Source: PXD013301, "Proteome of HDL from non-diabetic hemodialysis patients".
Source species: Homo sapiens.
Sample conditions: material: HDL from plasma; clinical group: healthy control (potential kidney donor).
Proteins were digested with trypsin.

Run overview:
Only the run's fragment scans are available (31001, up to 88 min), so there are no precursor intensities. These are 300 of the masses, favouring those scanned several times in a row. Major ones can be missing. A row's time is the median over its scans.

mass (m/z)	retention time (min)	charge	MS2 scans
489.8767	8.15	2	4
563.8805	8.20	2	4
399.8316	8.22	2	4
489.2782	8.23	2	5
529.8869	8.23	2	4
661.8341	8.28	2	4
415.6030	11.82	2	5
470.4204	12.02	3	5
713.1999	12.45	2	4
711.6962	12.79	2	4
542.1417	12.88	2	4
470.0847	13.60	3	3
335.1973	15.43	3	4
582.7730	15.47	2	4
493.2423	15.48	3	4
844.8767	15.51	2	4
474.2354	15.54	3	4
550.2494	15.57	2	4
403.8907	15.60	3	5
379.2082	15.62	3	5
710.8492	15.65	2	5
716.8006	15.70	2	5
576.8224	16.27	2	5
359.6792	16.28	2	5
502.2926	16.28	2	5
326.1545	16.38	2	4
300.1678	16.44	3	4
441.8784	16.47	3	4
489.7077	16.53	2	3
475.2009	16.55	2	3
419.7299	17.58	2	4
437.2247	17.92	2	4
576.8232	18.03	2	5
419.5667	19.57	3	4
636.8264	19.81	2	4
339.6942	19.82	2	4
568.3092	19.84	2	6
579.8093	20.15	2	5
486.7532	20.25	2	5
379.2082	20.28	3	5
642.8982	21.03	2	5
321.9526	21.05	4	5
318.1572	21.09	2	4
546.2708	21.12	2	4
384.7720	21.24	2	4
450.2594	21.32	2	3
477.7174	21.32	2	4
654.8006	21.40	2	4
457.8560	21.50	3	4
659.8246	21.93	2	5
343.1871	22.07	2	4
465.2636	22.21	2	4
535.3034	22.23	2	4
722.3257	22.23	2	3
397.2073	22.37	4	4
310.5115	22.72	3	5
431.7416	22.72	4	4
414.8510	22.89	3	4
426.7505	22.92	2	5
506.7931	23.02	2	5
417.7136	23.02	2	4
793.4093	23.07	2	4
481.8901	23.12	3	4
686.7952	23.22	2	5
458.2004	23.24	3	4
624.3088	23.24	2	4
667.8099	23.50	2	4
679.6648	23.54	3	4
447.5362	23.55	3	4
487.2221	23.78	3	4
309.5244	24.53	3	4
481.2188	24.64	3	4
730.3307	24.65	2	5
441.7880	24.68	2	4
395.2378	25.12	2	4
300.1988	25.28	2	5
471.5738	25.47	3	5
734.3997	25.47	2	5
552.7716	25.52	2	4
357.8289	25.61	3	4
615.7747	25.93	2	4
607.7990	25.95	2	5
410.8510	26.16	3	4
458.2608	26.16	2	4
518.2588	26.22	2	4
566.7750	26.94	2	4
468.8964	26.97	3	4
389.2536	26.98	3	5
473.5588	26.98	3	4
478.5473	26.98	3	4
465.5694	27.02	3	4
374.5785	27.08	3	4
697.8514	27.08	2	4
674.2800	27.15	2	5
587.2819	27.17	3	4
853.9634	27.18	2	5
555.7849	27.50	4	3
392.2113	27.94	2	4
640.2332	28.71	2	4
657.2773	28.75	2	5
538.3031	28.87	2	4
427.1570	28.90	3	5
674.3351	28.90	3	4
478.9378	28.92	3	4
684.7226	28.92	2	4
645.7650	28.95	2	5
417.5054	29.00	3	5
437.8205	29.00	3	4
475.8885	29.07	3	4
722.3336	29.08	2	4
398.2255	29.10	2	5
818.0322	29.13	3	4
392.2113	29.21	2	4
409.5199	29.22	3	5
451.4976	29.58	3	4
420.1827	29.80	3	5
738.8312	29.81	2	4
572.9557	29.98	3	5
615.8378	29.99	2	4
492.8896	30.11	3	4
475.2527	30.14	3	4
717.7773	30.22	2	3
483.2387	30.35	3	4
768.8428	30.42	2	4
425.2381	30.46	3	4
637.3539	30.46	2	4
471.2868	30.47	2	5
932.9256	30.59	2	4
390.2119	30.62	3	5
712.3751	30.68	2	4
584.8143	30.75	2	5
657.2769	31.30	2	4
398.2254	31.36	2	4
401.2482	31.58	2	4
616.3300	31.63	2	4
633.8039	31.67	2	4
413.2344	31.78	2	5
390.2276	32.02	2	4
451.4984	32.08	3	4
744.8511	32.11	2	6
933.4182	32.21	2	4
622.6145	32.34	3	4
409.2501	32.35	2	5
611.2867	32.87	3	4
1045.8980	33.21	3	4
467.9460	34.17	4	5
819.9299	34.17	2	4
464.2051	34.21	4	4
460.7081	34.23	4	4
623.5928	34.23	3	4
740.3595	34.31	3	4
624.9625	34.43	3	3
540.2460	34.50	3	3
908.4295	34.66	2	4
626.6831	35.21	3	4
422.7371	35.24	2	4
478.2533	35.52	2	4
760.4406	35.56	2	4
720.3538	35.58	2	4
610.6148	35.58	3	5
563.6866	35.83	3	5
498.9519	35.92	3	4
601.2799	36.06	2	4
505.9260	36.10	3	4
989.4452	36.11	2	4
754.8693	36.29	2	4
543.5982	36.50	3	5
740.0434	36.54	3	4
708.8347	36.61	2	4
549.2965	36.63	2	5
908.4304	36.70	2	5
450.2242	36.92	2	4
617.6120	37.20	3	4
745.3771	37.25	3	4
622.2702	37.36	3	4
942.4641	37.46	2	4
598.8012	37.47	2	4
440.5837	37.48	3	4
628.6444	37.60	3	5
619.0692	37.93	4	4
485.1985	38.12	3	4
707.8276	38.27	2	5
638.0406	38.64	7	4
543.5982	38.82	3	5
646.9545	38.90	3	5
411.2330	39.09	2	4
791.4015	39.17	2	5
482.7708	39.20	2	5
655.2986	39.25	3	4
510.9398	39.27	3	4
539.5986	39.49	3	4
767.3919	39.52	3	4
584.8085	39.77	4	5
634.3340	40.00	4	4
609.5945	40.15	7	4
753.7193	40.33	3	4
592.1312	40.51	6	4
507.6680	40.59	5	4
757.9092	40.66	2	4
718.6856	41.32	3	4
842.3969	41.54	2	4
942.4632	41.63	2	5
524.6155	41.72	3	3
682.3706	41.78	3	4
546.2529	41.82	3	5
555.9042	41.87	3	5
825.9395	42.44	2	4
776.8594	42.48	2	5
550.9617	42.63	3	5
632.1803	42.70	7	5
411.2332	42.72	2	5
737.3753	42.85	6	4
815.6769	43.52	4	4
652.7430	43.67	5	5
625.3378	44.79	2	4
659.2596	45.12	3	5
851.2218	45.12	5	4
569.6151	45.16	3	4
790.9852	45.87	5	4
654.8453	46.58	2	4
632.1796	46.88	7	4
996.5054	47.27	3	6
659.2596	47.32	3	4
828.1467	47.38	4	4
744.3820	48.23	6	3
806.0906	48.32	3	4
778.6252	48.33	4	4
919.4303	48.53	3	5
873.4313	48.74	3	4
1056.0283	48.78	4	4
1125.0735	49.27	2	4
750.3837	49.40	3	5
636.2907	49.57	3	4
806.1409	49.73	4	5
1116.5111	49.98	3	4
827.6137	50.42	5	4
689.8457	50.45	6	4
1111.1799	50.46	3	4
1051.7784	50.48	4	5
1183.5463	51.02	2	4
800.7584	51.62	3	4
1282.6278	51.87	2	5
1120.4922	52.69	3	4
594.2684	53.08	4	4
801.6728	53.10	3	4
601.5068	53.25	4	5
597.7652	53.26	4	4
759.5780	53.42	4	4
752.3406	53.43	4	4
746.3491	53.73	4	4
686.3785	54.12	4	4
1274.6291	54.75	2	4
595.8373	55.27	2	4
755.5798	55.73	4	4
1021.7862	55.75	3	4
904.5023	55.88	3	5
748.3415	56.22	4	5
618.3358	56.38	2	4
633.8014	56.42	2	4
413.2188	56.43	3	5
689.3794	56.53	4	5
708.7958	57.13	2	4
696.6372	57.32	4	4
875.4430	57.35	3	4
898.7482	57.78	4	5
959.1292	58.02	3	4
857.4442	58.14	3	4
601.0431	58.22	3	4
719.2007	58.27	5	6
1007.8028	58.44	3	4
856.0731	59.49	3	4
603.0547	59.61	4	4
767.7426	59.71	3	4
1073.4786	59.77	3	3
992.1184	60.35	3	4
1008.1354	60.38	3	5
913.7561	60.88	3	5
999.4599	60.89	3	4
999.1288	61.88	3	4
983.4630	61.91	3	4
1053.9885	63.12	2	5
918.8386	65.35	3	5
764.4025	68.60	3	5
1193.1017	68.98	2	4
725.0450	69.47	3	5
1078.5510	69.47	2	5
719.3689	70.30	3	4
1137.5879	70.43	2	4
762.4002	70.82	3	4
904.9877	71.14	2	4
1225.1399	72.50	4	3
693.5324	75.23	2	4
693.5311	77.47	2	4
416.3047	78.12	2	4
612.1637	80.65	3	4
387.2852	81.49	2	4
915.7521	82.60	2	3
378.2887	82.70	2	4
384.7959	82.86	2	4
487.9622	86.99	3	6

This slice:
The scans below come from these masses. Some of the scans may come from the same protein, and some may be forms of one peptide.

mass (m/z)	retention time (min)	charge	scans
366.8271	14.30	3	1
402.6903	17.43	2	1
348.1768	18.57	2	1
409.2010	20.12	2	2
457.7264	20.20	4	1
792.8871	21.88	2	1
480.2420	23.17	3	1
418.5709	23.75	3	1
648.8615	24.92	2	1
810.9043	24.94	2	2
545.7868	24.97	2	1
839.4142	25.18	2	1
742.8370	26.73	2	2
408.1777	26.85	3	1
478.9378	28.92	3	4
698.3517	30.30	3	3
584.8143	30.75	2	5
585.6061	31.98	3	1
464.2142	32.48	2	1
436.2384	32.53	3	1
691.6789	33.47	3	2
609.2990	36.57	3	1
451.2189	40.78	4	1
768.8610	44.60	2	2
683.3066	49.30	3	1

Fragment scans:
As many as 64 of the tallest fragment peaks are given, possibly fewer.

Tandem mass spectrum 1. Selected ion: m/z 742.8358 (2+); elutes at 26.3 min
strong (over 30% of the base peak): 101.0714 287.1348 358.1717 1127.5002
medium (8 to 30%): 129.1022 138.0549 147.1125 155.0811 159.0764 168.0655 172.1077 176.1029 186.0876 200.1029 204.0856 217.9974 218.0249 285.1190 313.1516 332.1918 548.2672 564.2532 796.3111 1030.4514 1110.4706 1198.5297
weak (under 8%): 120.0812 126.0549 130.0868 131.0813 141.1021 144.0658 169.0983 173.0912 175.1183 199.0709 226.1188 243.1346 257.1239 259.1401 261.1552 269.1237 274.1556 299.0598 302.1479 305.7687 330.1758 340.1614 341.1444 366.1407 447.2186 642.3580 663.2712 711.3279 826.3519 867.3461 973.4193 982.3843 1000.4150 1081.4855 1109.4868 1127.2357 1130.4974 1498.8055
Best hit: TGQAPGFS(+27.99)YTDANK [90%]
Source protein: Cytochrome c (CYCS, P62894, Bos taurus), a common contaminant
Explained peaks: 101.0714: immonium Q; 120.0812: immonium F; 129.1022: y1-H2O; 130.0868: y1-NH3; 131.0813: a2; 141.1021: int AP-CO; 147.1125: y1; 155.0811: int PG; 159.0764: b2; 169.0983: int AP; 172.1077: int QA-CO; 186.0876: int GQ; 200.1029: int QA; 226.1188: int APG; 257.1239: int GQA; 259.1401: a3; 261.1552: y2; 269.1237: b3-H2O; 287.1348: b3; 302.1479: int PGF; 330.1758: a4; 332.1918: y3; 340.1614: b4-H2O; 341.1444: b4-NH3; 358.1717: b4; 447.2186: y4; 548.2672: y5; 564.2532: y10++; 711.3279: y6; 826.3519: y7; 973.4193: y8; 1030.4514: y9; 1109.4868: y10-H2O; 1110.4706: y10-NH3; 1127.5002: y10; 1198.5297: y11

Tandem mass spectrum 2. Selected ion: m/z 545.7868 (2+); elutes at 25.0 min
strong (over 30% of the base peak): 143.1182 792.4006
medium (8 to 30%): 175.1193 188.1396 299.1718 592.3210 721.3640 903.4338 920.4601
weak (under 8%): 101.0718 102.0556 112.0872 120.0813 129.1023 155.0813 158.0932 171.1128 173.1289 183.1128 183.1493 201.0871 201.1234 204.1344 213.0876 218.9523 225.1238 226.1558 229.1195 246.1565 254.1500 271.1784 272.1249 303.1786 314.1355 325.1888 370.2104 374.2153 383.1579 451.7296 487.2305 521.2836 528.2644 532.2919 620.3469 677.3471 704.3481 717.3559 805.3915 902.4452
Best hit: (+57.02)-LQAEAFQAR [85%]
Source protein: Apolipoprotein E (APOE, P02649)
Explained peaks: 101.0718: immonium Q; 102.0556: immonium E; 112.0872: immonium R-NH3; 120.0813: immonium F; 143.1182: a1; 158.0932: y1-NH3; 171.1128: b1; 175.1193: y1; 201.0871: int AE; 246.1565: y2; 271.1784: a2; 272.1249: int AEA; 299.1718: b2; 370.2104: b3; 374.2153: y3; 451.7296: y8-H2O++; 521.2836: y4; 592.3210: y5; 717.3559: b6; 721.3640: y6; 792.4006: y7; 902.4452: y8-H2O; 903.4338: y8-NH3; 920.4601: y8

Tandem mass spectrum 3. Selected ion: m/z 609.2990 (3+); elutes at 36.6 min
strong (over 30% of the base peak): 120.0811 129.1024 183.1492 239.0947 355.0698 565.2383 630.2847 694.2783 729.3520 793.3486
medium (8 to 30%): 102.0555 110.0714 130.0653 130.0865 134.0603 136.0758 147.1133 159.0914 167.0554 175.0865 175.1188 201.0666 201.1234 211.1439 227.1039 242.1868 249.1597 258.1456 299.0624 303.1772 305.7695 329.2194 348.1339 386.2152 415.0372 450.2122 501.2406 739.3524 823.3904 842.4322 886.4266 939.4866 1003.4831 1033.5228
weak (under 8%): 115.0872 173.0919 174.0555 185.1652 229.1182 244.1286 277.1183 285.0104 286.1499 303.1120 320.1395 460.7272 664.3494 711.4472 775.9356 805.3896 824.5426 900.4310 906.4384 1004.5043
Best hit: LKSW(+31.99)FEPLVEDM(+15.99)QR [85%]
Source protein: Apolipoprotein E (APOE, P02649)
Explained peaks: 102.0555: immonium E; 120.0811: immonium F; 159.0914: immonium W; 175.1188: y1; 242.1868: b2; 286.1499: y2-NH3; 303.1772: y2; 329.2194: b3; 386.2152: y3-CH4SO; 450.2122: y3; 460.7272: b7++; 501.2406: y4-CH4SO; 565.2383: y4; 630.2847: y5-CH4SO; 694.2783: y5; 729.3520: y6-CH4SO; 793.3486: y6; 805.3896: b6-H2O; 823.3904: b6; 842.4322: y7-CH4SO; 906.4384: y7; 939.4866: y8-CH4SO; 1003.4831: y8; 1033.5228: b8

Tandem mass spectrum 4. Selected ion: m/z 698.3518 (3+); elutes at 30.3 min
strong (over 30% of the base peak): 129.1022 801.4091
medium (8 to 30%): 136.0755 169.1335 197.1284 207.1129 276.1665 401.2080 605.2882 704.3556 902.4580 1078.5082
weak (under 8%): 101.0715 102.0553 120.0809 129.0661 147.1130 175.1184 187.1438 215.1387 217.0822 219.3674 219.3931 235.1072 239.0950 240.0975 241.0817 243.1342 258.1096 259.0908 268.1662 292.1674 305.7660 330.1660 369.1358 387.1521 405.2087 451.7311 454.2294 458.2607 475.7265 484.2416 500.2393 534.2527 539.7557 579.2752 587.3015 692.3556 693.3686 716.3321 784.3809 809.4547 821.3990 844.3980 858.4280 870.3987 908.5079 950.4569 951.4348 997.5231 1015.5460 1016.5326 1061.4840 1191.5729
Best hit: AYKSELEEQLTPVAEETR [99%]
Source protein: Apolipoprotein E (APOE, P02649)
Explained peaks: 101.0715: immonium Q; 102.0553: immonium E; 136.0755: immonium Y; 169.1335: int PV-CO; 175.1184: y1; 187.1438: int LT-CO; 197.1284: int PV; 207.1129: a2; 215.1387: int LT; 217.0822: int SE; 235.1072: b2; 240.0975: int EQ-H2O; 241.0817: int EE-H2O; 243.1342: int EL; 258.1096: int EQ; 259.0908: int EE; 268.1662: int PVA; 276.1665: y2; 292.1674: int YK; 330.1660: int SEL; 387.1521: int EEQ; 401.2080: y7++; 405.2087: y3; 451.7311: y8++; 458.2607: int KSEL; 475.7265: b8++; 534.2527: y4; 539.7557: b9++; 579.2752: b5; 605.2882: y5; 692.3556: b6; 704.3556: y6; 784.3809: y7-NH3; 801.4091: y7; 821.3990: b7; 902.4580: y8; 997.5231: y9-H2O; 1015.5460: y9; 1061.4840: b9-NH3; 1078.5082: b9

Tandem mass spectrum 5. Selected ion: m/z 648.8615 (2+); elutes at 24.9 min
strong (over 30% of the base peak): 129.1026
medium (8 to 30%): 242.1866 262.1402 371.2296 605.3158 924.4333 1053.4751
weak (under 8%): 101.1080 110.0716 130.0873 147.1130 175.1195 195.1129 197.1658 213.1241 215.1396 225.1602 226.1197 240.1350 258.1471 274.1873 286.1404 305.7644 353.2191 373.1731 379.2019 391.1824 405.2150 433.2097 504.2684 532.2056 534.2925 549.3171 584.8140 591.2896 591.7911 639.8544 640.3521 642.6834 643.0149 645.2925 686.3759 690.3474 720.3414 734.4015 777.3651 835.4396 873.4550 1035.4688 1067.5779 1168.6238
Best hit: KTGPNLHGLFGR [90%]
Source protein: Cytochrome c (CYCS, P62894, Bos taurus), a common contaminant
Explained peaks: 101.1080: a1; 110.0716: immonium H; 175.1195: y1; 213.1241: b2-NH3; 534.2925: y10++; 549.3171: y5; 584.8140: y11++; 639.8544: p-H2O++; 640.3521: p-NH3++; 686.3759: y6; 1067.5779: y10; 1168.6238: y11

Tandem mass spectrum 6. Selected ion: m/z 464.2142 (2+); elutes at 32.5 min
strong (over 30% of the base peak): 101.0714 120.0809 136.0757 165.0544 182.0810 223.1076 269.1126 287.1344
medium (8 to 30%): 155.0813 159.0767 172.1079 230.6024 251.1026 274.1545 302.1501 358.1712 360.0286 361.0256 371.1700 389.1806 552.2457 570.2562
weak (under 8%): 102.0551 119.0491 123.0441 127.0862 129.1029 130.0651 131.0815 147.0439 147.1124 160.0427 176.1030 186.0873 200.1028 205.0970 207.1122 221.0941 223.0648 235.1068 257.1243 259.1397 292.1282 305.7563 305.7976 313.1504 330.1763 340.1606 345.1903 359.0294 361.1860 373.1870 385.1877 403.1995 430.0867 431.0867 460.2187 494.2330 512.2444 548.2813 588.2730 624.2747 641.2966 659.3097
Compared with scan 1, this peptide measures about 557.24 Da lighter. Shared peaks include that scan's b2, b3 and b4. Shifted by that mass: that scan's y7 to 269.1126 (y2 here), y10 to 570.2562 (y5 here), y11 to 641.2966 (y6 here).
Best hit: TGQAPGFSY [99%]
Source protein: Cytochrome c (CYCS, P62894, Bos taurus), a common contaminant
Explained peaks: 101.0714: immonium Q; 120.0809: immonium F; 127.0862: int PG-CO; 131.0815: a2; 136.0757: immonium Y; 155.0813: int PG; 159.0767: b2; 172.1079: int QA-CO; 182.0810: y1; 186.0873: int GQ; 200.1028: int QA; 205.0970: int GF; 207.1122: int FS-CO; 235.1068: int FS; 251.1026: y2-H2O; 257.1243: int GQA; 259.1397: a3; 269.1126: y2; 287.1344: b3; 292.1282: int GFS; 302.1501: int PGF; 330.1763: a4; 340.1606: b4-H2O; 358.1712: b4; 373.1870: int APGF; 389.1806: int PGFS; 494.2330: b6-H2O; 512.2444: b6; 552.2457: y5-H2O; 570.2562: y5; 641.2966: y6; 659.3097: b7

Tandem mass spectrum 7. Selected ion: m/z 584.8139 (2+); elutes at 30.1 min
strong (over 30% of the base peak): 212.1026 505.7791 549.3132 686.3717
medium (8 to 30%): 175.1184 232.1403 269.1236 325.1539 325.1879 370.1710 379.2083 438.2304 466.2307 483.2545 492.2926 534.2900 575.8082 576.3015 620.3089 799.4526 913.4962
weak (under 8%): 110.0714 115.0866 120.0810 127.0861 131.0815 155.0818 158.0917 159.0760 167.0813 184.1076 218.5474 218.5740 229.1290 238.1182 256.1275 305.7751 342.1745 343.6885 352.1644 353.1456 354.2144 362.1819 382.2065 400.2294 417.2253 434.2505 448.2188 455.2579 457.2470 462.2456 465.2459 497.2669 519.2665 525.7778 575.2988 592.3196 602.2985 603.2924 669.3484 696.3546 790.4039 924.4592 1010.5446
Against scan 5, this peptide measures about 128.10 Da lighter. The peaks in common include that scan's y1, y5, y6 and y10++.
Best hit: TGPNLHGLFGR [99%]
Source protein: Cytochrome c (CYCS, P62894, Bos taurus), a common contaminant
Explained peaks: 110.0714: immonium H; 120.0810: immonium F; 127.0861: int GP-CO; 131.0815: a2; 155.0818: int GP; 158.0917: y1-NH3; 159.0760: b2; 175.1184: y1; 184.1076: int PN-CO; 212.1026: int PN; 232.1403: y2; 238.1182: b3-H2O; 256.1275: b3; 269.1236: int GPN; 325.1879: int PNL; 342.1745: a4; 343.6885: y6++; 352.1644: b4-H2O; 353.1456: b4-NH3; 362.1819: y3-NH3; 370.1710: b4; 379.2083: y3; 382.2065: int GPNL; 400.2294: y7++; 455.2579: a5; 457.2470: y8++; 462.2456: int PNLH; 465.2459: b5-H2O; 466.2307: b5-NH3; 483.2545: b5; 492.2926: y4; 497.2669: y9-NH3++; 505.7791: y9++; 519.2665: int PNLHG; 525.7778: y10-NH3++; 534.2900: y10++; 549.3132: y5; 575.8082: p-H2O++; 576.3015: p-NH3++; 592.3196: a6; 602.2985: b6-H2O; 603.2924: b6-NH3; 620.3089: b6; 669.3484: y6-NH3; 686.3717: y6; 799.4526: y7; 913.4962: y8; 1010.5446: y9

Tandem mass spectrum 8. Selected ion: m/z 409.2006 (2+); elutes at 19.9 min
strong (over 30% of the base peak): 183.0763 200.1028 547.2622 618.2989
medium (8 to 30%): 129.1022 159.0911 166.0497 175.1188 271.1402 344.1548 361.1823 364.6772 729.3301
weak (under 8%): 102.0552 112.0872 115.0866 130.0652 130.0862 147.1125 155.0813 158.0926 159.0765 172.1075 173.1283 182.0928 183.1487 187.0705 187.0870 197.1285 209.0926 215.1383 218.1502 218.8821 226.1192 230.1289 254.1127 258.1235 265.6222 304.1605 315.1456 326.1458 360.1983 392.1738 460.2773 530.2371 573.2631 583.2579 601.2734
Best hit: AQAWGER [99%]
Source protein: Apolipoprotein E (APOE, P02649)
Explained peaks: 102.0552: immonium E; 112.0872: immonium R-NH3; 158.0926: y1-NH3; 159.0765: int GE-CO; 159.0911: immonium W; 172.1075: a2; 175.1188: y1; 182.0928: b2-H2O; 183.0763: b2-NH3; 187.0705: int GE; 200.1028: b2; 230.1289: int AW-CO; 254.1127: b3-NH3; 258.1235: int AW; 265.6222: y4-NH3++; 271.1402: b3; 304.1605: y2; 315.1456: int AWG; 344.1548: y3-NH3; 361.1823: y3; 364.6772: y6-H2O++; 530.2371: y4-NH3; 547.2622: y4; 601.2734: y5-NH3; 618.2989: y5; 729.3301: y6-NH3

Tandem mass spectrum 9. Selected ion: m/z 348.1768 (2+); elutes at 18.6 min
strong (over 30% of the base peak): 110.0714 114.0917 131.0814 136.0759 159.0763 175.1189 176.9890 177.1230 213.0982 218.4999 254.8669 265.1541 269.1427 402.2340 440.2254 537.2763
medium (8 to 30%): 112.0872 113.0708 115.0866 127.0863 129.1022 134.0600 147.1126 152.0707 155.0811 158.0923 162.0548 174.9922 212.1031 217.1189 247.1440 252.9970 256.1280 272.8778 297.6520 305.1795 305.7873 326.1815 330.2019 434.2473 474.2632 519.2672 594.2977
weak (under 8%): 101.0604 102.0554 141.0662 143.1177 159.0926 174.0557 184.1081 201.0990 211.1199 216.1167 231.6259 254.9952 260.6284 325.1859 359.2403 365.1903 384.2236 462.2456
Compared with scan 7, this peptide measures about 473.27 Da lighter. Shared peaks include that scan's b2 and b3. Shifted by that mass, divided by the ion's charge: that scan's y6 to 213.0982 (y2 here), y7 to 326.1815 (y3 here), y8 to 440.2254 (y4 here), y9 to 537.2763 (y5 here), y9++ to 269.1427 (y5++ here).
Best hit: TGPNLHG [98%]
Source protein: Cytochrome c (CYCS, P62894, Bos taurus), a common contaminant
Explained peaks: 110.0714: immonium H; 131.0814: a2; 141.0662: b2-H2O; 159.0763: b2; 212.1031: y4-NH3++; 213.0982: y2; 256.1280: b3; 260.6284: y5-NH3++; 269.1427: y5++; 297.6520: y6++; 325.1859: int PNL; 326.1815: y3; 365.1903: int NLH; 440.2254: y4; 462.2456: int PNLH; 537.2763: y5; 594.2977: y6

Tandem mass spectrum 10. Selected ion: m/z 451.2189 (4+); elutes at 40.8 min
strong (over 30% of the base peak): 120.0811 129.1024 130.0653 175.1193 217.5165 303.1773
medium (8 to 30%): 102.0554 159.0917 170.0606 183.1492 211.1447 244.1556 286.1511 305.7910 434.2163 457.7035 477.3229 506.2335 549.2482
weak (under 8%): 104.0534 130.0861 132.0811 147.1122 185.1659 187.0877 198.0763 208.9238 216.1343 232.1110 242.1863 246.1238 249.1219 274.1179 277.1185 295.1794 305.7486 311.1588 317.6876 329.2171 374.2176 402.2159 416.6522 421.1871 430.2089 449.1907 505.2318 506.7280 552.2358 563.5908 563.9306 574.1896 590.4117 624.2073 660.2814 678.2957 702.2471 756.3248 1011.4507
Compared with scan 3, the neutral mass is about 24.03 Da lighter. Recurring here: scan 3's b2, b3, y1 and y2.
Best hit: LKSWFEPLVEDMQR with an aluminium ion in place of three protons (+23.958 Da); the site is not settled [90%]
Source protein: Apolipoprotein E (APOE, P02649)
Explained peaks: 102.0554: immonium E; 104.0534: immonium M; 120.0811: immonium F; 159.0917: immonium W; 175.1193: y1; 242.1863: b2; 286.1511: y2-NH3; 303.1773: y2; 329.2171: b3; 402.2159: int KSW; 421.1871: int SWF; 434.2163: y3; 449.1907: y7-NH3++; 457.7035: y7++; 506.2335: y8++; 549.2482: y4; 563.5908: y13+++; 563.9306: y13+++ isotope; 702.2471: y5; 1011.4507: y8

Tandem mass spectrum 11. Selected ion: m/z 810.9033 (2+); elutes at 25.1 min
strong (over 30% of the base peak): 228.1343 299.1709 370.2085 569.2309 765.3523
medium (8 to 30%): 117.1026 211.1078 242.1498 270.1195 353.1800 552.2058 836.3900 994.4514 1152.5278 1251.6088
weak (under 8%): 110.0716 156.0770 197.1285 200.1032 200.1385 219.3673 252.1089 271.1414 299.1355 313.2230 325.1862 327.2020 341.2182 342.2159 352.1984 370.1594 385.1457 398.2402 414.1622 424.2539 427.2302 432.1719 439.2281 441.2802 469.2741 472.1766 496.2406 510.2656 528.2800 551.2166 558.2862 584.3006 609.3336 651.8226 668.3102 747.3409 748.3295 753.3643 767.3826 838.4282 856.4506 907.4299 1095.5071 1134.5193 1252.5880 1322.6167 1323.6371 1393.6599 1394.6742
Best hit: VQAAVGTSAAPVPSDNH [99%]
Source protein: Apolipoprotein E (APOE, P02649)
Explained peaks: 110.0716: immonium H; 156.0770: y1; 197.1285: int PV; 200.1032: int QA; 200.1385: a2; 211.1078: b2-NH3; 228.1343: b2; 242.1498: int AAV; 252.1089: y2-H2O; 270.1195: y2; 271.1414: int QAA; 299.1709: b3; 342.2159: a4; 352.1984: b4-H2O; 353.1800: b4-NH3; 370.2085: b4; 385.1457: y3; 414.1622: int PSDN; 441.2802: a5; 469.2741: b5; 472.1766: y4; 496.2406: int PVPSD; 551.2166: y5-H2O; 552.2058: y5-NH3; 569.2309: y5; 609.3336: b7-H2O; 747.3409: y7-H2O; 748.3295: y7-NH3; 765.3523: y7; 836.3900: y8; 856.4506: b10; 907.4299: y9; 994.4514: y10; 1095.5071: y11; 1134.5193: y12-H2O; 1152.5278: y12; 1251.6088: y13; 1393.6599: y15; 1394.6742: y15 isotope

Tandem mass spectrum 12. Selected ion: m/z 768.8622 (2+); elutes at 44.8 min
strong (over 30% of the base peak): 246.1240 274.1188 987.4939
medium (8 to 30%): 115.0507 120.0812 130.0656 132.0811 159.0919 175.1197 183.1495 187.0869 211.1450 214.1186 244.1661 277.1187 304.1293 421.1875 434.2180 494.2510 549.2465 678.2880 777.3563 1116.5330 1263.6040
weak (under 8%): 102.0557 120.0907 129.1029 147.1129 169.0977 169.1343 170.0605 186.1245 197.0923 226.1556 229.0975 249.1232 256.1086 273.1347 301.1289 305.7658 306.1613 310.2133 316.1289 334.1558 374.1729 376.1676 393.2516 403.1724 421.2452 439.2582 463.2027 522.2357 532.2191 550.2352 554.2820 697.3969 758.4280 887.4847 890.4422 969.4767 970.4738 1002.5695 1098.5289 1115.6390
Compared with scan 10, the neutral mass is about 265.14 Da lighter. Shared peaks include scan 10's y1, y3 and y4.
Best hit: SWFEPLVEDMQR [99%]
Source protein: Apolipoprotein E (APOE, P02649)
Explained peaks: 102.0557: immonium E; 120.0812: immonium F; 159.0919: immonium W; 175.1197: y1; 183.1495: int PL-CO; 211.1450: int PL; 246.1240: a2; 249.1232: int FE-CO; 256.1086: b2-H2O; 274.1188: b2; 277.1187: int FE; 306.1613: int WF-CO; 310.2133: int PLV; 334.1558: int WF; 374.1729: int FEP; 403.1724: b3-H2O; 421.1875: b3; 434.2180: y3; 439.2582: int EPLV; 494.2510: y8++; 522.2357: a4; 532.2191: b4-H2O; 549.2465: y4; 550.2352: b4; 554.2820: int PLVED; 678.2880: y5; 777.3563: y6; 890.4422: y7; 969.4767: y8-H2O; 970.4738: b8-H2O; 987.4939: y8; 1098.5289: y9-H2O; 1116.5330: y9; 1263.6040: y10

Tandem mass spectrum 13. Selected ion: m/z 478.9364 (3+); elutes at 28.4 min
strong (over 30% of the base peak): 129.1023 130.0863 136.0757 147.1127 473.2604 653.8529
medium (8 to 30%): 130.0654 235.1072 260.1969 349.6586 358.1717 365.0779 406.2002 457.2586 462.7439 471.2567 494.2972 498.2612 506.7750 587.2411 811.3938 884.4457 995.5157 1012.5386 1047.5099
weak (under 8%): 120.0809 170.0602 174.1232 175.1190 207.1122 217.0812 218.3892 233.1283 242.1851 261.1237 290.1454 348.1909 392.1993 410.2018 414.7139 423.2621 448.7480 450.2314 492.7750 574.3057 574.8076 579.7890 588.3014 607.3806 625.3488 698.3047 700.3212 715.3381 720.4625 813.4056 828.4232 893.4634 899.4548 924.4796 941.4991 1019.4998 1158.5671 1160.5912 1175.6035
Best hit: KGEREDLIAYLK [99%]
Source protein: Cytochrome c (CYCS, P62894, Bos taurus), a common contaminant
Explained peaks: 129.1023: y1-H2O; 130.0863: y1-NH3; 136.0757: immonium Y; 147.1127: y1; 207.1122: int AY-CO; 235.1072: int AY; 242.1851: y2-H2O; 260.1969: y2; 348.1909: int IAY; 349.6586: b6-NH3++; 358.1717: b6++; 406.2002: b7-NH3++; 414.7139: b7++; 423.2621: y3; 462.7439: b8-NH3++; 471.2567: b8++; 473.2604: p-NH3+++; 494.2972: y4; 498.2612: b9-NH3++; 506.7750: b9++; 579.7890: b10-NH3++; 588.3014: b10++; 607.3806: y5; 625.3488: y10++; 653.8529: y11++; 698.3047: b6-NH3; 715.3381: b6; 720.4625: y6; 811.3938: b7-NH3; 828.4232: b7; 924.4796: b8-NH3; 941.4991: b8; 995.5157: b9-NH3; 1012.5386: b9; 1158.5671: b10-NH3; 1175.6035: b10

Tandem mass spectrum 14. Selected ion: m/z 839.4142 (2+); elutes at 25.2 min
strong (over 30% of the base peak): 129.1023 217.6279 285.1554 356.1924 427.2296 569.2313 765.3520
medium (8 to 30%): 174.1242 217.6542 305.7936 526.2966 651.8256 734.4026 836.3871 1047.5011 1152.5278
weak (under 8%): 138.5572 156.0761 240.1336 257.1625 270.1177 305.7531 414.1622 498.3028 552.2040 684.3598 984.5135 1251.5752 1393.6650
Compared with scan 11, the neutral mass is about 57.02 Da heavier. Recurring here: that scan's y1, y2, y5, y7, y8, y12 and y15. Moved by the same mass: scan 11's b2 to 285.1554, b3 to 356.1924, b4 to 427.2296, b5 to 526.2966.
Best hit: (+57.02)-VQAAVGTSAAPVPSDNH [75%]
Source protein: Apolipoprotein E (APOE, P02649), if the peptide is right
Explained peaks: 129.1023: a1; 156.0761: y1; 240.1336: int AAP; 257.1625: a2; 270.1177: y2; 285.1554: b2; 356.1924: b3; 414.1622: int PSDN; 427.2296: b4; 498.3028: a5; 526.2966: b5; 552.2040: y5-NH3; 569.2313: y5; 684.3598: b7; 765.3520: y7; 836.3871: y8; 1152.5278: y12; 1251.5752: y13; 1393.6650: y15

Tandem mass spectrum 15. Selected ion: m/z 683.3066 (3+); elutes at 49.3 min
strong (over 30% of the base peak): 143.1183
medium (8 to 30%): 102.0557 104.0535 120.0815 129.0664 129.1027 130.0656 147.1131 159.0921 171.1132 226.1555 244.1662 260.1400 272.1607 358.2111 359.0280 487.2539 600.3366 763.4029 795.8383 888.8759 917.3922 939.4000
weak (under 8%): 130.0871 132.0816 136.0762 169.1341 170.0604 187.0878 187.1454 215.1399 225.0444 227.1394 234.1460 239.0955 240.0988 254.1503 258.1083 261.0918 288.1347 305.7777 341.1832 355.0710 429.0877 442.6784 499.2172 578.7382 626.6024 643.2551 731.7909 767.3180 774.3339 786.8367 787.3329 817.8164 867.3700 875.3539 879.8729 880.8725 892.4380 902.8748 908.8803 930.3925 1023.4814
Best hit: GITWGEETLMEYLENPK and a potassium ion in place of a proton (+37.956 Da), position not fixed by the fragments [90%]
Source protein: Cytochrome c (CYCS, P62894, Bos taurus), a common contaminant
Explained peaks: 102.0557: immonium E; 104.0535: immonium M; 129.1027: y1-H2O; 130.0871: y1-NH3; 136.0762: immonium Y; 143.1183: a2; 147.1131: y1; 159.0921: immonium W; 171.1132: b2; 187.1454: int IT-CO; 215.1399: int IT; 226.1555: y2-H2O; 227.1394: y2-NH3; 244.1662: y2; 254.1503: b3-H2O; 260.1400: int TW-CO; 261.0918: int ME; 272.1607: b3; 288.1347: int TW; 341.1832: y3-NH3; 358.2111: y3; 487.2539: y4; 600.3366: y5; 626.6024: y15+++; 763.4029: y6; 767.3180: y12++; 786.8367: y13-H2O++; 787.3329: y13-NH3++; 795.8383: y13++; 879.8729: y14-H2O++; 888.8759: y14++; 892.4380: y7; 930.3925: y15-H2O++; 939.4000: y15++; 1023.4814: y8

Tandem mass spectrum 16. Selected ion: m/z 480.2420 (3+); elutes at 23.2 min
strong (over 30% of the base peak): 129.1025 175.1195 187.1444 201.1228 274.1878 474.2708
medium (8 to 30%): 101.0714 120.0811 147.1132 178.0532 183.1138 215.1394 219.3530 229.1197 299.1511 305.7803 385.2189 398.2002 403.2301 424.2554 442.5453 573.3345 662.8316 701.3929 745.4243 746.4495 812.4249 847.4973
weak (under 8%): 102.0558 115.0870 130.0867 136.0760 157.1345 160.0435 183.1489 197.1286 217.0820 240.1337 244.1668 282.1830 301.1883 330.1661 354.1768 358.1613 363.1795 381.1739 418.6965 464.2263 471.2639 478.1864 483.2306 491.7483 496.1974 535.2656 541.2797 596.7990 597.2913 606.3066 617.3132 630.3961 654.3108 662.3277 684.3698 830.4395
Best hit: LDEVKEQVAEVR plus an aluminium ion in place of three protons (+23.958 Da), site not determined [90%]
Source protein: Apolipoprotein E (APOE, P02649)
Explained peaks: 101.0714: immonium Q; 102.0558: immonium E; 175.1195: y1; 201.1228: a2; 229.1197: b2; 274.1878: y2; 330.1661: a3; 358.1613: b3; 381.1739: int VKE(+23.96); 385.2189: y3-H2O; 403.2301: y3; 418.6965: y7-H2O++; 442.5453: y11+++; 474.2708: y4; 483.2306: b8++; 491.7483: y8++; 541.2797: y9++; 573.3345: y5; 596.7990: y10-H2O++; 597.2913: y10-NH3++; 654.3108: y11-H2O++; 684.3698: y6-NH3; 701.3929: y6

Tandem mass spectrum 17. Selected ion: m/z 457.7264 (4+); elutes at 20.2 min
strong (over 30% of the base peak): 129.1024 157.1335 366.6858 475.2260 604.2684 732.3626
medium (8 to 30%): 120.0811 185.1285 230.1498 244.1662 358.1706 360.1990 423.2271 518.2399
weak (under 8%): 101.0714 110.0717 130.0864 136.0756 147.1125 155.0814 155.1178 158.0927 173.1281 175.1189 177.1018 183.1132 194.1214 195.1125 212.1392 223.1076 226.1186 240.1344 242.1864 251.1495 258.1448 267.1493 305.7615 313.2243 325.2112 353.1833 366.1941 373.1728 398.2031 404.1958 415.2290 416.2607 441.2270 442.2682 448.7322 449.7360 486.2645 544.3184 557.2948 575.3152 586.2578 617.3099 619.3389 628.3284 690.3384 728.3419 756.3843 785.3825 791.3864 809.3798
Best hit: KTGQAPGFSYTDANKN(+0.98)K [50%]; else KTGQAPGFSYTDAN(+0.98)KNK [35%]
Source protein: Cytochrome c (CYCS, P62894, Bos taurus), a common contaminant
Explained peaks for the first candidate: 101.0714: immonium Q; 120.0811: immonium F; 129.1024: y1-H2O; 130.0864: y1-NH3; 136.0756: immonium Y; 147.1125: y1; 212.1392: b2-H2O; 230.1498: b2; 398.2031: b4-NH3; 415.2290: b4; 486.2645: b5; 575.3152: y5; 690.3384: y6; 791.3864: y7

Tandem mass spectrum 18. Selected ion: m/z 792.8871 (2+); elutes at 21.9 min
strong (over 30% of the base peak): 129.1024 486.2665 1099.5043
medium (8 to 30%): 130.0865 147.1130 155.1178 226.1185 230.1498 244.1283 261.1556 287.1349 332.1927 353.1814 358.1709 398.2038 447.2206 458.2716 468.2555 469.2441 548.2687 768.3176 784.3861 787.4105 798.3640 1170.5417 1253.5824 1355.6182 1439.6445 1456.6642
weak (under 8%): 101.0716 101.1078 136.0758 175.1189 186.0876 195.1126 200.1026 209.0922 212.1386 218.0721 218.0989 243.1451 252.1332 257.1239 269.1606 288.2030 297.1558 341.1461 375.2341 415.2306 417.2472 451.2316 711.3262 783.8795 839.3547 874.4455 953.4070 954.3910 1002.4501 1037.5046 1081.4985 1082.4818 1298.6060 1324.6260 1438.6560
Compared with scan 1, this peptide measures about 100.10 Da heavier. Recurring here: that scan's y1, y2, y3, y4, y5 and y6. Shifted by that mass: that scan's y11 to 1298.6060 (y12 here).
Best hit: KTGQAPGFSYTDANK [99%]
Source protein: Cytochrome c (CYCS, P62894, Bos taurus), a common contaminant
Explained peaks: 101.0716: immonium Q; 101.1078: a1; 129.1024: y1-H2O; 130.0865: y1-NH3; 136.0758: immonium Y; 147.1130: y1; 186.0876: int GQ; 200.1026: int QA; 212.1386: b2-H2O; 226.1185: int APG; 230.1498: b2; 243.1451: y2-H2O; 244.1283: y2-NH3; 257.1239: int GQA; 261.1556: y2; 269.1606: b3-H2O; 287.1349: int TGQ; 297.1558: int QAP; 332.1927: y3; 358.1709: int TGQA; 398.2038: b4-NH3; 415.2306: b4; 447.2206: y4; 458.2716: a5; 468.2555: b5-H2O; 469.2441: b5-NH3; 486.2665: b5; 548.2687: y5; 711.3262: y6; 783.8795: p-H2O++; 787.4105: b8; 798.3640: y7; 874.4455: b9; 1002.4501: y9; 1037.5046: b10; 1081.4985: y10-H2O; 1082.4818: y10-NH3; 1099.5043: y10; 1170.5417: y11; 1253.5824: b12; 1298.6060: y12; 1324.6260: b13; 1355.6182: y13; 1438.6560: b14; 1439.6445: y14-NH3; 1456.6642: y14

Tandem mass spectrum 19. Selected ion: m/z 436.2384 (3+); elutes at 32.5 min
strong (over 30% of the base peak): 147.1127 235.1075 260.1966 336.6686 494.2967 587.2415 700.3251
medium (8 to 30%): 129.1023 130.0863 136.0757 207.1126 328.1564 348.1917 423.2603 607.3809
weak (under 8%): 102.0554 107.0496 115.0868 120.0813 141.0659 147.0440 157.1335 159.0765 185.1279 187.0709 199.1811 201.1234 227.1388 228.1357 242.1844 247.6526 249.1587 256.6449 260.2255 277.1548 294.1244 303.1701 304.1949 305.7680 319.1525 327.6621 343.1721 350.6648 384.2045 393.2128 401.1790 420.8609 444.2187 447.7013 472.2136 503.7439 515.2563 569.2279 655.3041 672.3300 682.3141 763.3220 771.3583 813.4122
Relative to scan 13, this peptide measures about 128.09 Da lighter. Shared peaks include that scan's y1, y2, y3, y4 and y5. Moved by the same mass, divided by the ion's charge: scan 13's b6 to 587.2415 (b5 here), b6++ to 294.1244 (b5++ here), b7 to 700.3251 (b6 here), b7++ to 350.6648 (b6++ here), b8 to 813.4122 (b7 here).
Best hit: GEREDLIAYLK [99%]
Source protein: Cytochrome c (CYCS, P62894, Bos taurus), a common contaminant
Explained peaks: 102.0554: immonium E; 129.1023: y1-H2O; 130.0863: y1-NH3; 136.0757: immonium Y; 147.1127: y1; 157.1335: int IA-CO; 159.0765: a2; 185.1279: int IA; 187.0709: b2; 207.1126: int AY-CO; 235.1075: int AY; 242.1844: y2-H2O; 247.6526: y4++; 249.1587: int YL-CO; 260.1966: y2; 277.1548: int YL; 294.1244: b5++; 304.1949: y5++; 343.1721: b3; 348.1917: int IAY; 350.6648: b6++; 401.1790: int RED; 423.2603: y3; 444.2187: a4; 472.2136: b4; 494.2967: y4; 515.2563: b9-H2O++; 569.2279: b5-H2O; 587.2415: b5; 607.3809: y5; 672.3300: a6; 682.3141: b6-H2O; 700.3251: b6; 813.4122: b7

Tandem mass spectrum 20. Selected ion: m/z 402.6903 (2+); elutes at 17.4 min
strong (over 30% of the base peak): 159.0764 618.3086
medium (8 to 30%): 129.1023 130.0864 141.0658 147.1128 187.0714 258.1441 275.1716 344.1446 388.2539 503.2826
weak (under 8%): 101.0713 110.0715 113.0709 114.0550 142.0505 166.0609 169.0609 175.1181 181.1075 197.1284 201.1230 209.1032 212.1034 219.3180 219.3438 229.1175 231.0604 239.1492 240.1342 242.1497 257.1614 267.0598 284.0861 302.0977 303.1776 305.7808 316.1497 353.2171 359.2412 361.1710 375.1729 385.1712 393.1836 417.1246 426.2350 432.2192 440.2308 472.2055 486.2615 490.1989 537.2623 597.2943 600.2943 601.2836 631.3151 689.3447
Best hit: DADDLQK [99%]
Source protein: Apolipoprotein E (APOE, P02649)
Explained peaks: 101.0713: immonium Q; 129.1023: y1-H2O; 130.0864: y1-NH3; 147.1128: y1; 159.0764: a2; 169.0609: b2-H2O; 187.0714: b2; 201.1230: int DL-CO; 229.1175: int DL; 231.0604: int DD; 242.1497: int LQ; 257.1614: y2-H2O; 258.1441: y2-NH3; 275.1716: y2; 284.0861: b3-H2O; 302.0977: b3; 344.1446: int DDL; 388.2539: y3; 417.1246: b4; 472.2055: int DDLQ; 503.2826: y4; 600.2943: y5-H2O; 601.2836: y5-NH3; 618.3086: y5; 689.3447: y6

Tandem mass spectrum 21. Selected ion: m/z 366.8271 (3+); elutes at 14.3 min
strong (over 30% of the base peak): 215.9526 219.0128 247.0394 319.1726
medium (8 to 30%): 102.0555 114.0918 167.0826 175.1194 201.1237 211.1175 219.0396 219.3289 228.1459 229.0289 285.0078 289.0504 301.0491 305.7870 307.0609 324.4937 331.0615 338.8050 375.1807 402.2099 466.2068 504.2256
Best hit: ARM(+15.99)EEM(+15.99)GSR [99%]
Source protein: Apolipoprotein E (APOE, P02649)
Explained peaks: 102.0555: immonium E; 175.1194: y1; 211.1175: b2-NH3; 228.1459: b2; 319.1726: y3; 375.1807: b3; 402.2099: y4-CH4SO; 466.2068: y4; 504.2256: b4

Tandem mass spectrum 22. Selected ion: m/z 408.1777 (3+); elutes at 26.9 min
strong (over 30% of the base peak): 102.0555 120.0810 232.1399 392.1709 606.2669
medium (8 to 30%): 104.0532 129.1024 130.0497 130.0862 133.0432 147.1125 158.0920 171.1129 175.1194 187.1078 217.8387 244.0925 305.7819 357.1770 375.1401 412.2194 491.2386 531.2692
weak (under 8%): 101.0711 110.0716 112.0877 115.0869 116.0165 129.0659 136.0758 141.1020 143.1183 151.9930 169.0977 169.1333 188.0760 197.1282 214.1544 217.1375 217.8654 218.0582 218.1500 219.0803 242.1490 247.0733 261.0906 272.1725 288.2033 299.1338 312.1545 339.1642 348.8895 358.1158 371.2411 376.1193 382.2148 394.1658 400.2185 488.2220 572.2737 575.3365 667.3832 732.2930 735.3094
Best hit: LGADMEDVC(+57.02)GR [99%]
Source protein: Apolipoprotein E (APOE, P02649)
Explained peaks: 101.0711: int GA-CO; 102.0555: immonium E; 104.0532: immonium M; 112.0877: immonium R-NH3; 129.0659: int GA; 133.0432: immonium C(cam); 143.1183: a2; 158.0920: y1-NH3; 171.1129: b2; 175.1194: y1; 188.0760: y3-NH3++; 214.1544: a3; 218.0582: int C(+57.02)G; 219.0803: int DM-CO; 232.1399: y2; 242.1490: b3; 244.0925: int GAD; 247.0733: int DM; 261.0906: int ME; 339.1642: b4-H2O; 357.1770: b4; 375.1401: y3-NH3; 376.1193: int DME; 392.1709: y3; 488.2220: b5; 491.2386: y4; 606.2669: y5; 732.2930: b7; 735.3094: y6

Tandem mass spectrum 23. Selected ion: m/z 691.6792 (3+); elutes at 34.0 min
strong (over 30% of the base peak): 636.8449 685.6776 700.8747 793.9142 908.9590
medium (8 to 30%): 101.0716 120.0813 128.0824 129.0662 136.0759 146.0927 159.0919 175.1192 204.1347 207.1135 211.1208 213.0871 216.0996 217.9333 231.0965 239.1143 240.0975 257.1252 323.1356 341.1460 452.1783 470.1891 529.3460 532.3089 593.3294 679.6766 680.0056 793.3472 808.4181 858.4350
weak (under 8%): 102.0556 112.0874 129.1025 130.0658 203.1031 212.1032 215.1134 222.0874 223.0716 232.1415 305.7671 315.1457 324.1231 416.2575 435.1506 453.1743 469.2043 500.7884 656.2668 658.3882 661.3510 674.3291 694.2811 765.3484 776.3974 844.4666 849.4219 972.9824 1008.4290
Best hit: QQTEWQSGQRWELALGR [99%]
Source protein: Apolipoprotein E (APOE, P02649)
Explained peaks: 101.0716: a1; 102.0556: immonium E; 112.0874: immonium R-NH3; 159.0919: immonium W; 175.1192: y1; 203.1031: int TE-CO; 213.0871: int TE-H2O; 215.1134: y2-NH3; 216.0996: int QS; 231.0965: int TE; 232.1415: y2; 239.1143: b2-H2O; 240.0975: b2-NH3; 257.1252: b2; 315.1457: int WQ; 341.1460: b3-NH3; 416.2575: y4; 469.2043: b4-H2O; 470.1891: b4-NH3; 500.7884: y8++; 529.3460: y5; 593.3294: y10++; 636.8449: y11++; 656.2668: b5-NH3; 658.3882: y6; 685.6776: p-H2O+++; 700.8747: y12++; 793.9142: y13++; 844.4666: y7; 849.4219: y14-H2O++; 858.4350: y14++; 908.9590: y15++; 972.9824: y16++

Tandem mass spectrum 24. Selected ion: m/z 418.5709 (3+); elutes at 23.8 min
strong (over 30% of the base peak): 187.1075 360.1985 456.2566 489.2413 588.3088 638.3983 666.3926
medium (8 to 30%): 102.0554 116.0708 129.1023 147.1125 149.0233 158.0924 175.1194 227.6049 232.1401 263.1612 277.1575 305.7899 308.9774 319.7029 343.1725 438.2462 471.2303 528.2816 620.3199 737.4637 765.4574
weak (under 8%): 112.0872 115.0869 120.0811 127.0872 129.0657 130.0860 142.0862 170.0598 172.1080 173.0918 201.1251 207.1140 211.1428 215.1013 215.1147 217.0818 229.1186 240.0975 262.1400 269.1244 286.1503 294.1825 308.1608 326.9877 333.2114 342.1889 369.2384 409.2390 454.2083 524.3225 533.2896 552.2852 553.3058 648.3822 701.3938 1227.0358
Best hit: ERLGPLVEQGR [99%]
Source protein: Apolipoprotein E (APOE, P02649)
Explained peaks: 102.0554: a1; 112.0872: immonium R-NH3; 158.0924: y1-NH3; 175.1194: y1; 201.1251: int VE-CO; 211.1428: int PL; 215.1147: y2-NH3; 229.1186: int VE; 232.1401: y2; 269.1244: b2-NH3; 277.1575: b5++; 286.1503: b2; 342.1889: y3-H2O; 343.1725: y3-NH3; 360.1985: y3; 438.2462: b4-H2O; 456.2566: b4; 471.2303: y4-H2O; 489.2413: y4; 553.3058: b5; 588.3088: y5; 638.3983: a6; 648.3822: b6-H2O; 666.3926: b6; 701.3938: y6; 737.4637: a7; 765.4574: b7

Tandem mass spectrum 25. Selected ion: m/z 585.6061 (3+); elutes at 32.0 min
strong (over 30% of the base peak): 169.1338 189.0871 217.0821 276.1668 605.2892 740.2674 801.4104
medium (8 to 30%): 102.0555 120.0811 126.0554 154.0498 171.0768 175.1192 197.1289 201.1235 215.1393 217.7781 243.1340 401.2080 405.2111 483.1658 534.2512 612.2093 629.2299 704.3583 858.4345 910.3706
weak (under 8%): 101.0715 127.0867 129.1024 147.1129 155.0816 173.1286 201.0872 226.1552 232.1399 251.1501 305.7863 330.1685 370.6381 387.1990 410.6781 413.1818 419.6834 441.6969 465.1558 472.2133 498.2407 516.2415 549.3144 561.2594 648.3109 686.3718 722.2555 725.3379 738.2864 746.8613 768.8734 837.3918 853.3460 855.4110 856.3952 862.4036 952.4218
Against scan 4, this peptide measures about 338.24 Da lighter. The peaks in common include scan 4's y1, y2, y3, y4, y5, y6, y7 and y7++. Shifted by that mass: scan 4's b7 to 483.1658 (b4 here), b9 to 740.2674 (b6 here).
Best hit: SELEEQLTPVAEETR, carrying an aluminium ion in place of three protons (+23.958 Da) at an undetermined site [90%]
Source protein: Apolipoprotein E (APOE, P02649)
Explained peaks: 101.0715: immonium Q; 102.0555: immonium E; 169.1338: int PV-CO; 175.1192: y1; 189.0871: a2; 197.1289: int PV; 201.0872: int AE; 215.1393: int LT; 217.0821: b2; 243.1340: int EL; 276.1668: y2; 330.1685: b3; 387.1990: y3-H2O; 401.2080: y7++; 405.2111: y3; 465.1558: b4-H2O; 483.1658: b4; 516.2415: y4-H2O; 534.2512: y4; 605.2892: y5; 612.2093: b5; 704.3583: y6; 722.2555: b6-H2O; 740.2674: b6; 801.4104: y7; 853.3460: b7

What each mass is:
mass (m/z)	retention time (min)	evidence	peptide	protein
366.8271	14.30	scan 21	ARM(+15.99)EEM(+15.99)GSR	APOE
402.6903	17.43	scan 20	DADDLQK	APOE
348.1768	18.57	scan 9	TGPNLHG	CYCS of Bos taurus, a contaminant
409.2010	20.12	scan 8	AQAWGER	APOE
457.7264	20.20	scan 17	KTGQAPGFSYTDANKN(+0.98)K (site uncertain)	CYCS of Bos taurus, a contaminant
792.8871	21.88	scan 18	KTGQAPGFSYTDANK	CYCS of Bos taurus, a contaminant
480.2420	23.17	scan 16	LDEVKEQVAEVR plus an aluminium ion in place of three protons (+23.958 Da), site not determined	APOE
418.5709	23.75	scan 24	ERLGPLVEQGR	APOE
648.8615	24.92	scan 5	KTGPNLHGLFGR	CYCS of Bos taurus, a contaminant
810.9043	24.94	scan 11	VQAAVGTSAAPVPSDNH	APOE
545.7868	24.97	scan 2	(+57.02)-LQAEAFQAR	APOE
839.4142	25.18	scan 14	(+57.02)-VQAAVGTSAAPVPSDNH (uncertain)	APOE, if the peptide is right
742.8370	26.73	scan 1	TGQAPGFS(+27.99)YTDANK	CYCS of Bos taurus, a contaminant
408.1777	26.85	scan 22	LGADMEDVC(+57.02)GR	APOE
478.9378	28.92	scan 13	KGEREDLIAYLK	CYCS of Bos taurus, a contaminant
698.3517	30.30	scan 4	AYKSELEEQLTPVAEETR	APOE
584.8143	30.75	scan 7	TGPNLHGLFGR	CYCS of Bos taurus, a contaminant
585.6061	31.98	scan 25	SELEEQLTPVAEETR with an aluminium ion in place of three protons (+23.958 Da); the site is not settled	APOE
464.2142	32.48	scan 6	TGQAPGFSY	CYCS of Bos taurus, a contaminant
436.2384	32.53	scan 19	GEREDLIAYLK	CYCS of Bos taurus, a contaminant
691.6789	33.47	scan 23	QQTEWQSGQRWELALGR	APOE
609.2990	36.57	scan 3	LKSW(+31.99)FEPLVEDM(+15.99)QR	APOE
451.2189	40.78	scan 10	LKSWFEPLVEDMQR with an aluminium ion in place of three protons (+23.958 Da) (unlocalised)	APOE
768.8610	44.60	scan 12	SWFEPLVEDMQR	APOE
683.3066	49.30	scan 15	GITWGEETLMEYLENPK with a potassium ion in place of a proton (+37.956 Da); the site is not settled	CYCS of Bos taurus, a contaminant

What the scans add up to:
- Scans 1, 5, 6, 7, 9, 13, 15, 17, 18 and 19: 10 peptides of Cytochrome c (CYCS, P62894, Bos taurus), a common contaminant. These scans cover residues 28-73 and 89-100 of its 105 residues.
- Scans 2, 3, 4, 8, 10, 11, 12, 16, 20, 21, 22, 23, 24 and 25: 13 peptides of Apolipoprotein E (APOE, P02649). These scans cover residues 34-50, 91-108, 122-132, 169-175, 197-207, 225-231, 234-242, 247-258, 270-292 and 301-317 of its 317 residues. Scan 14 may belong here too.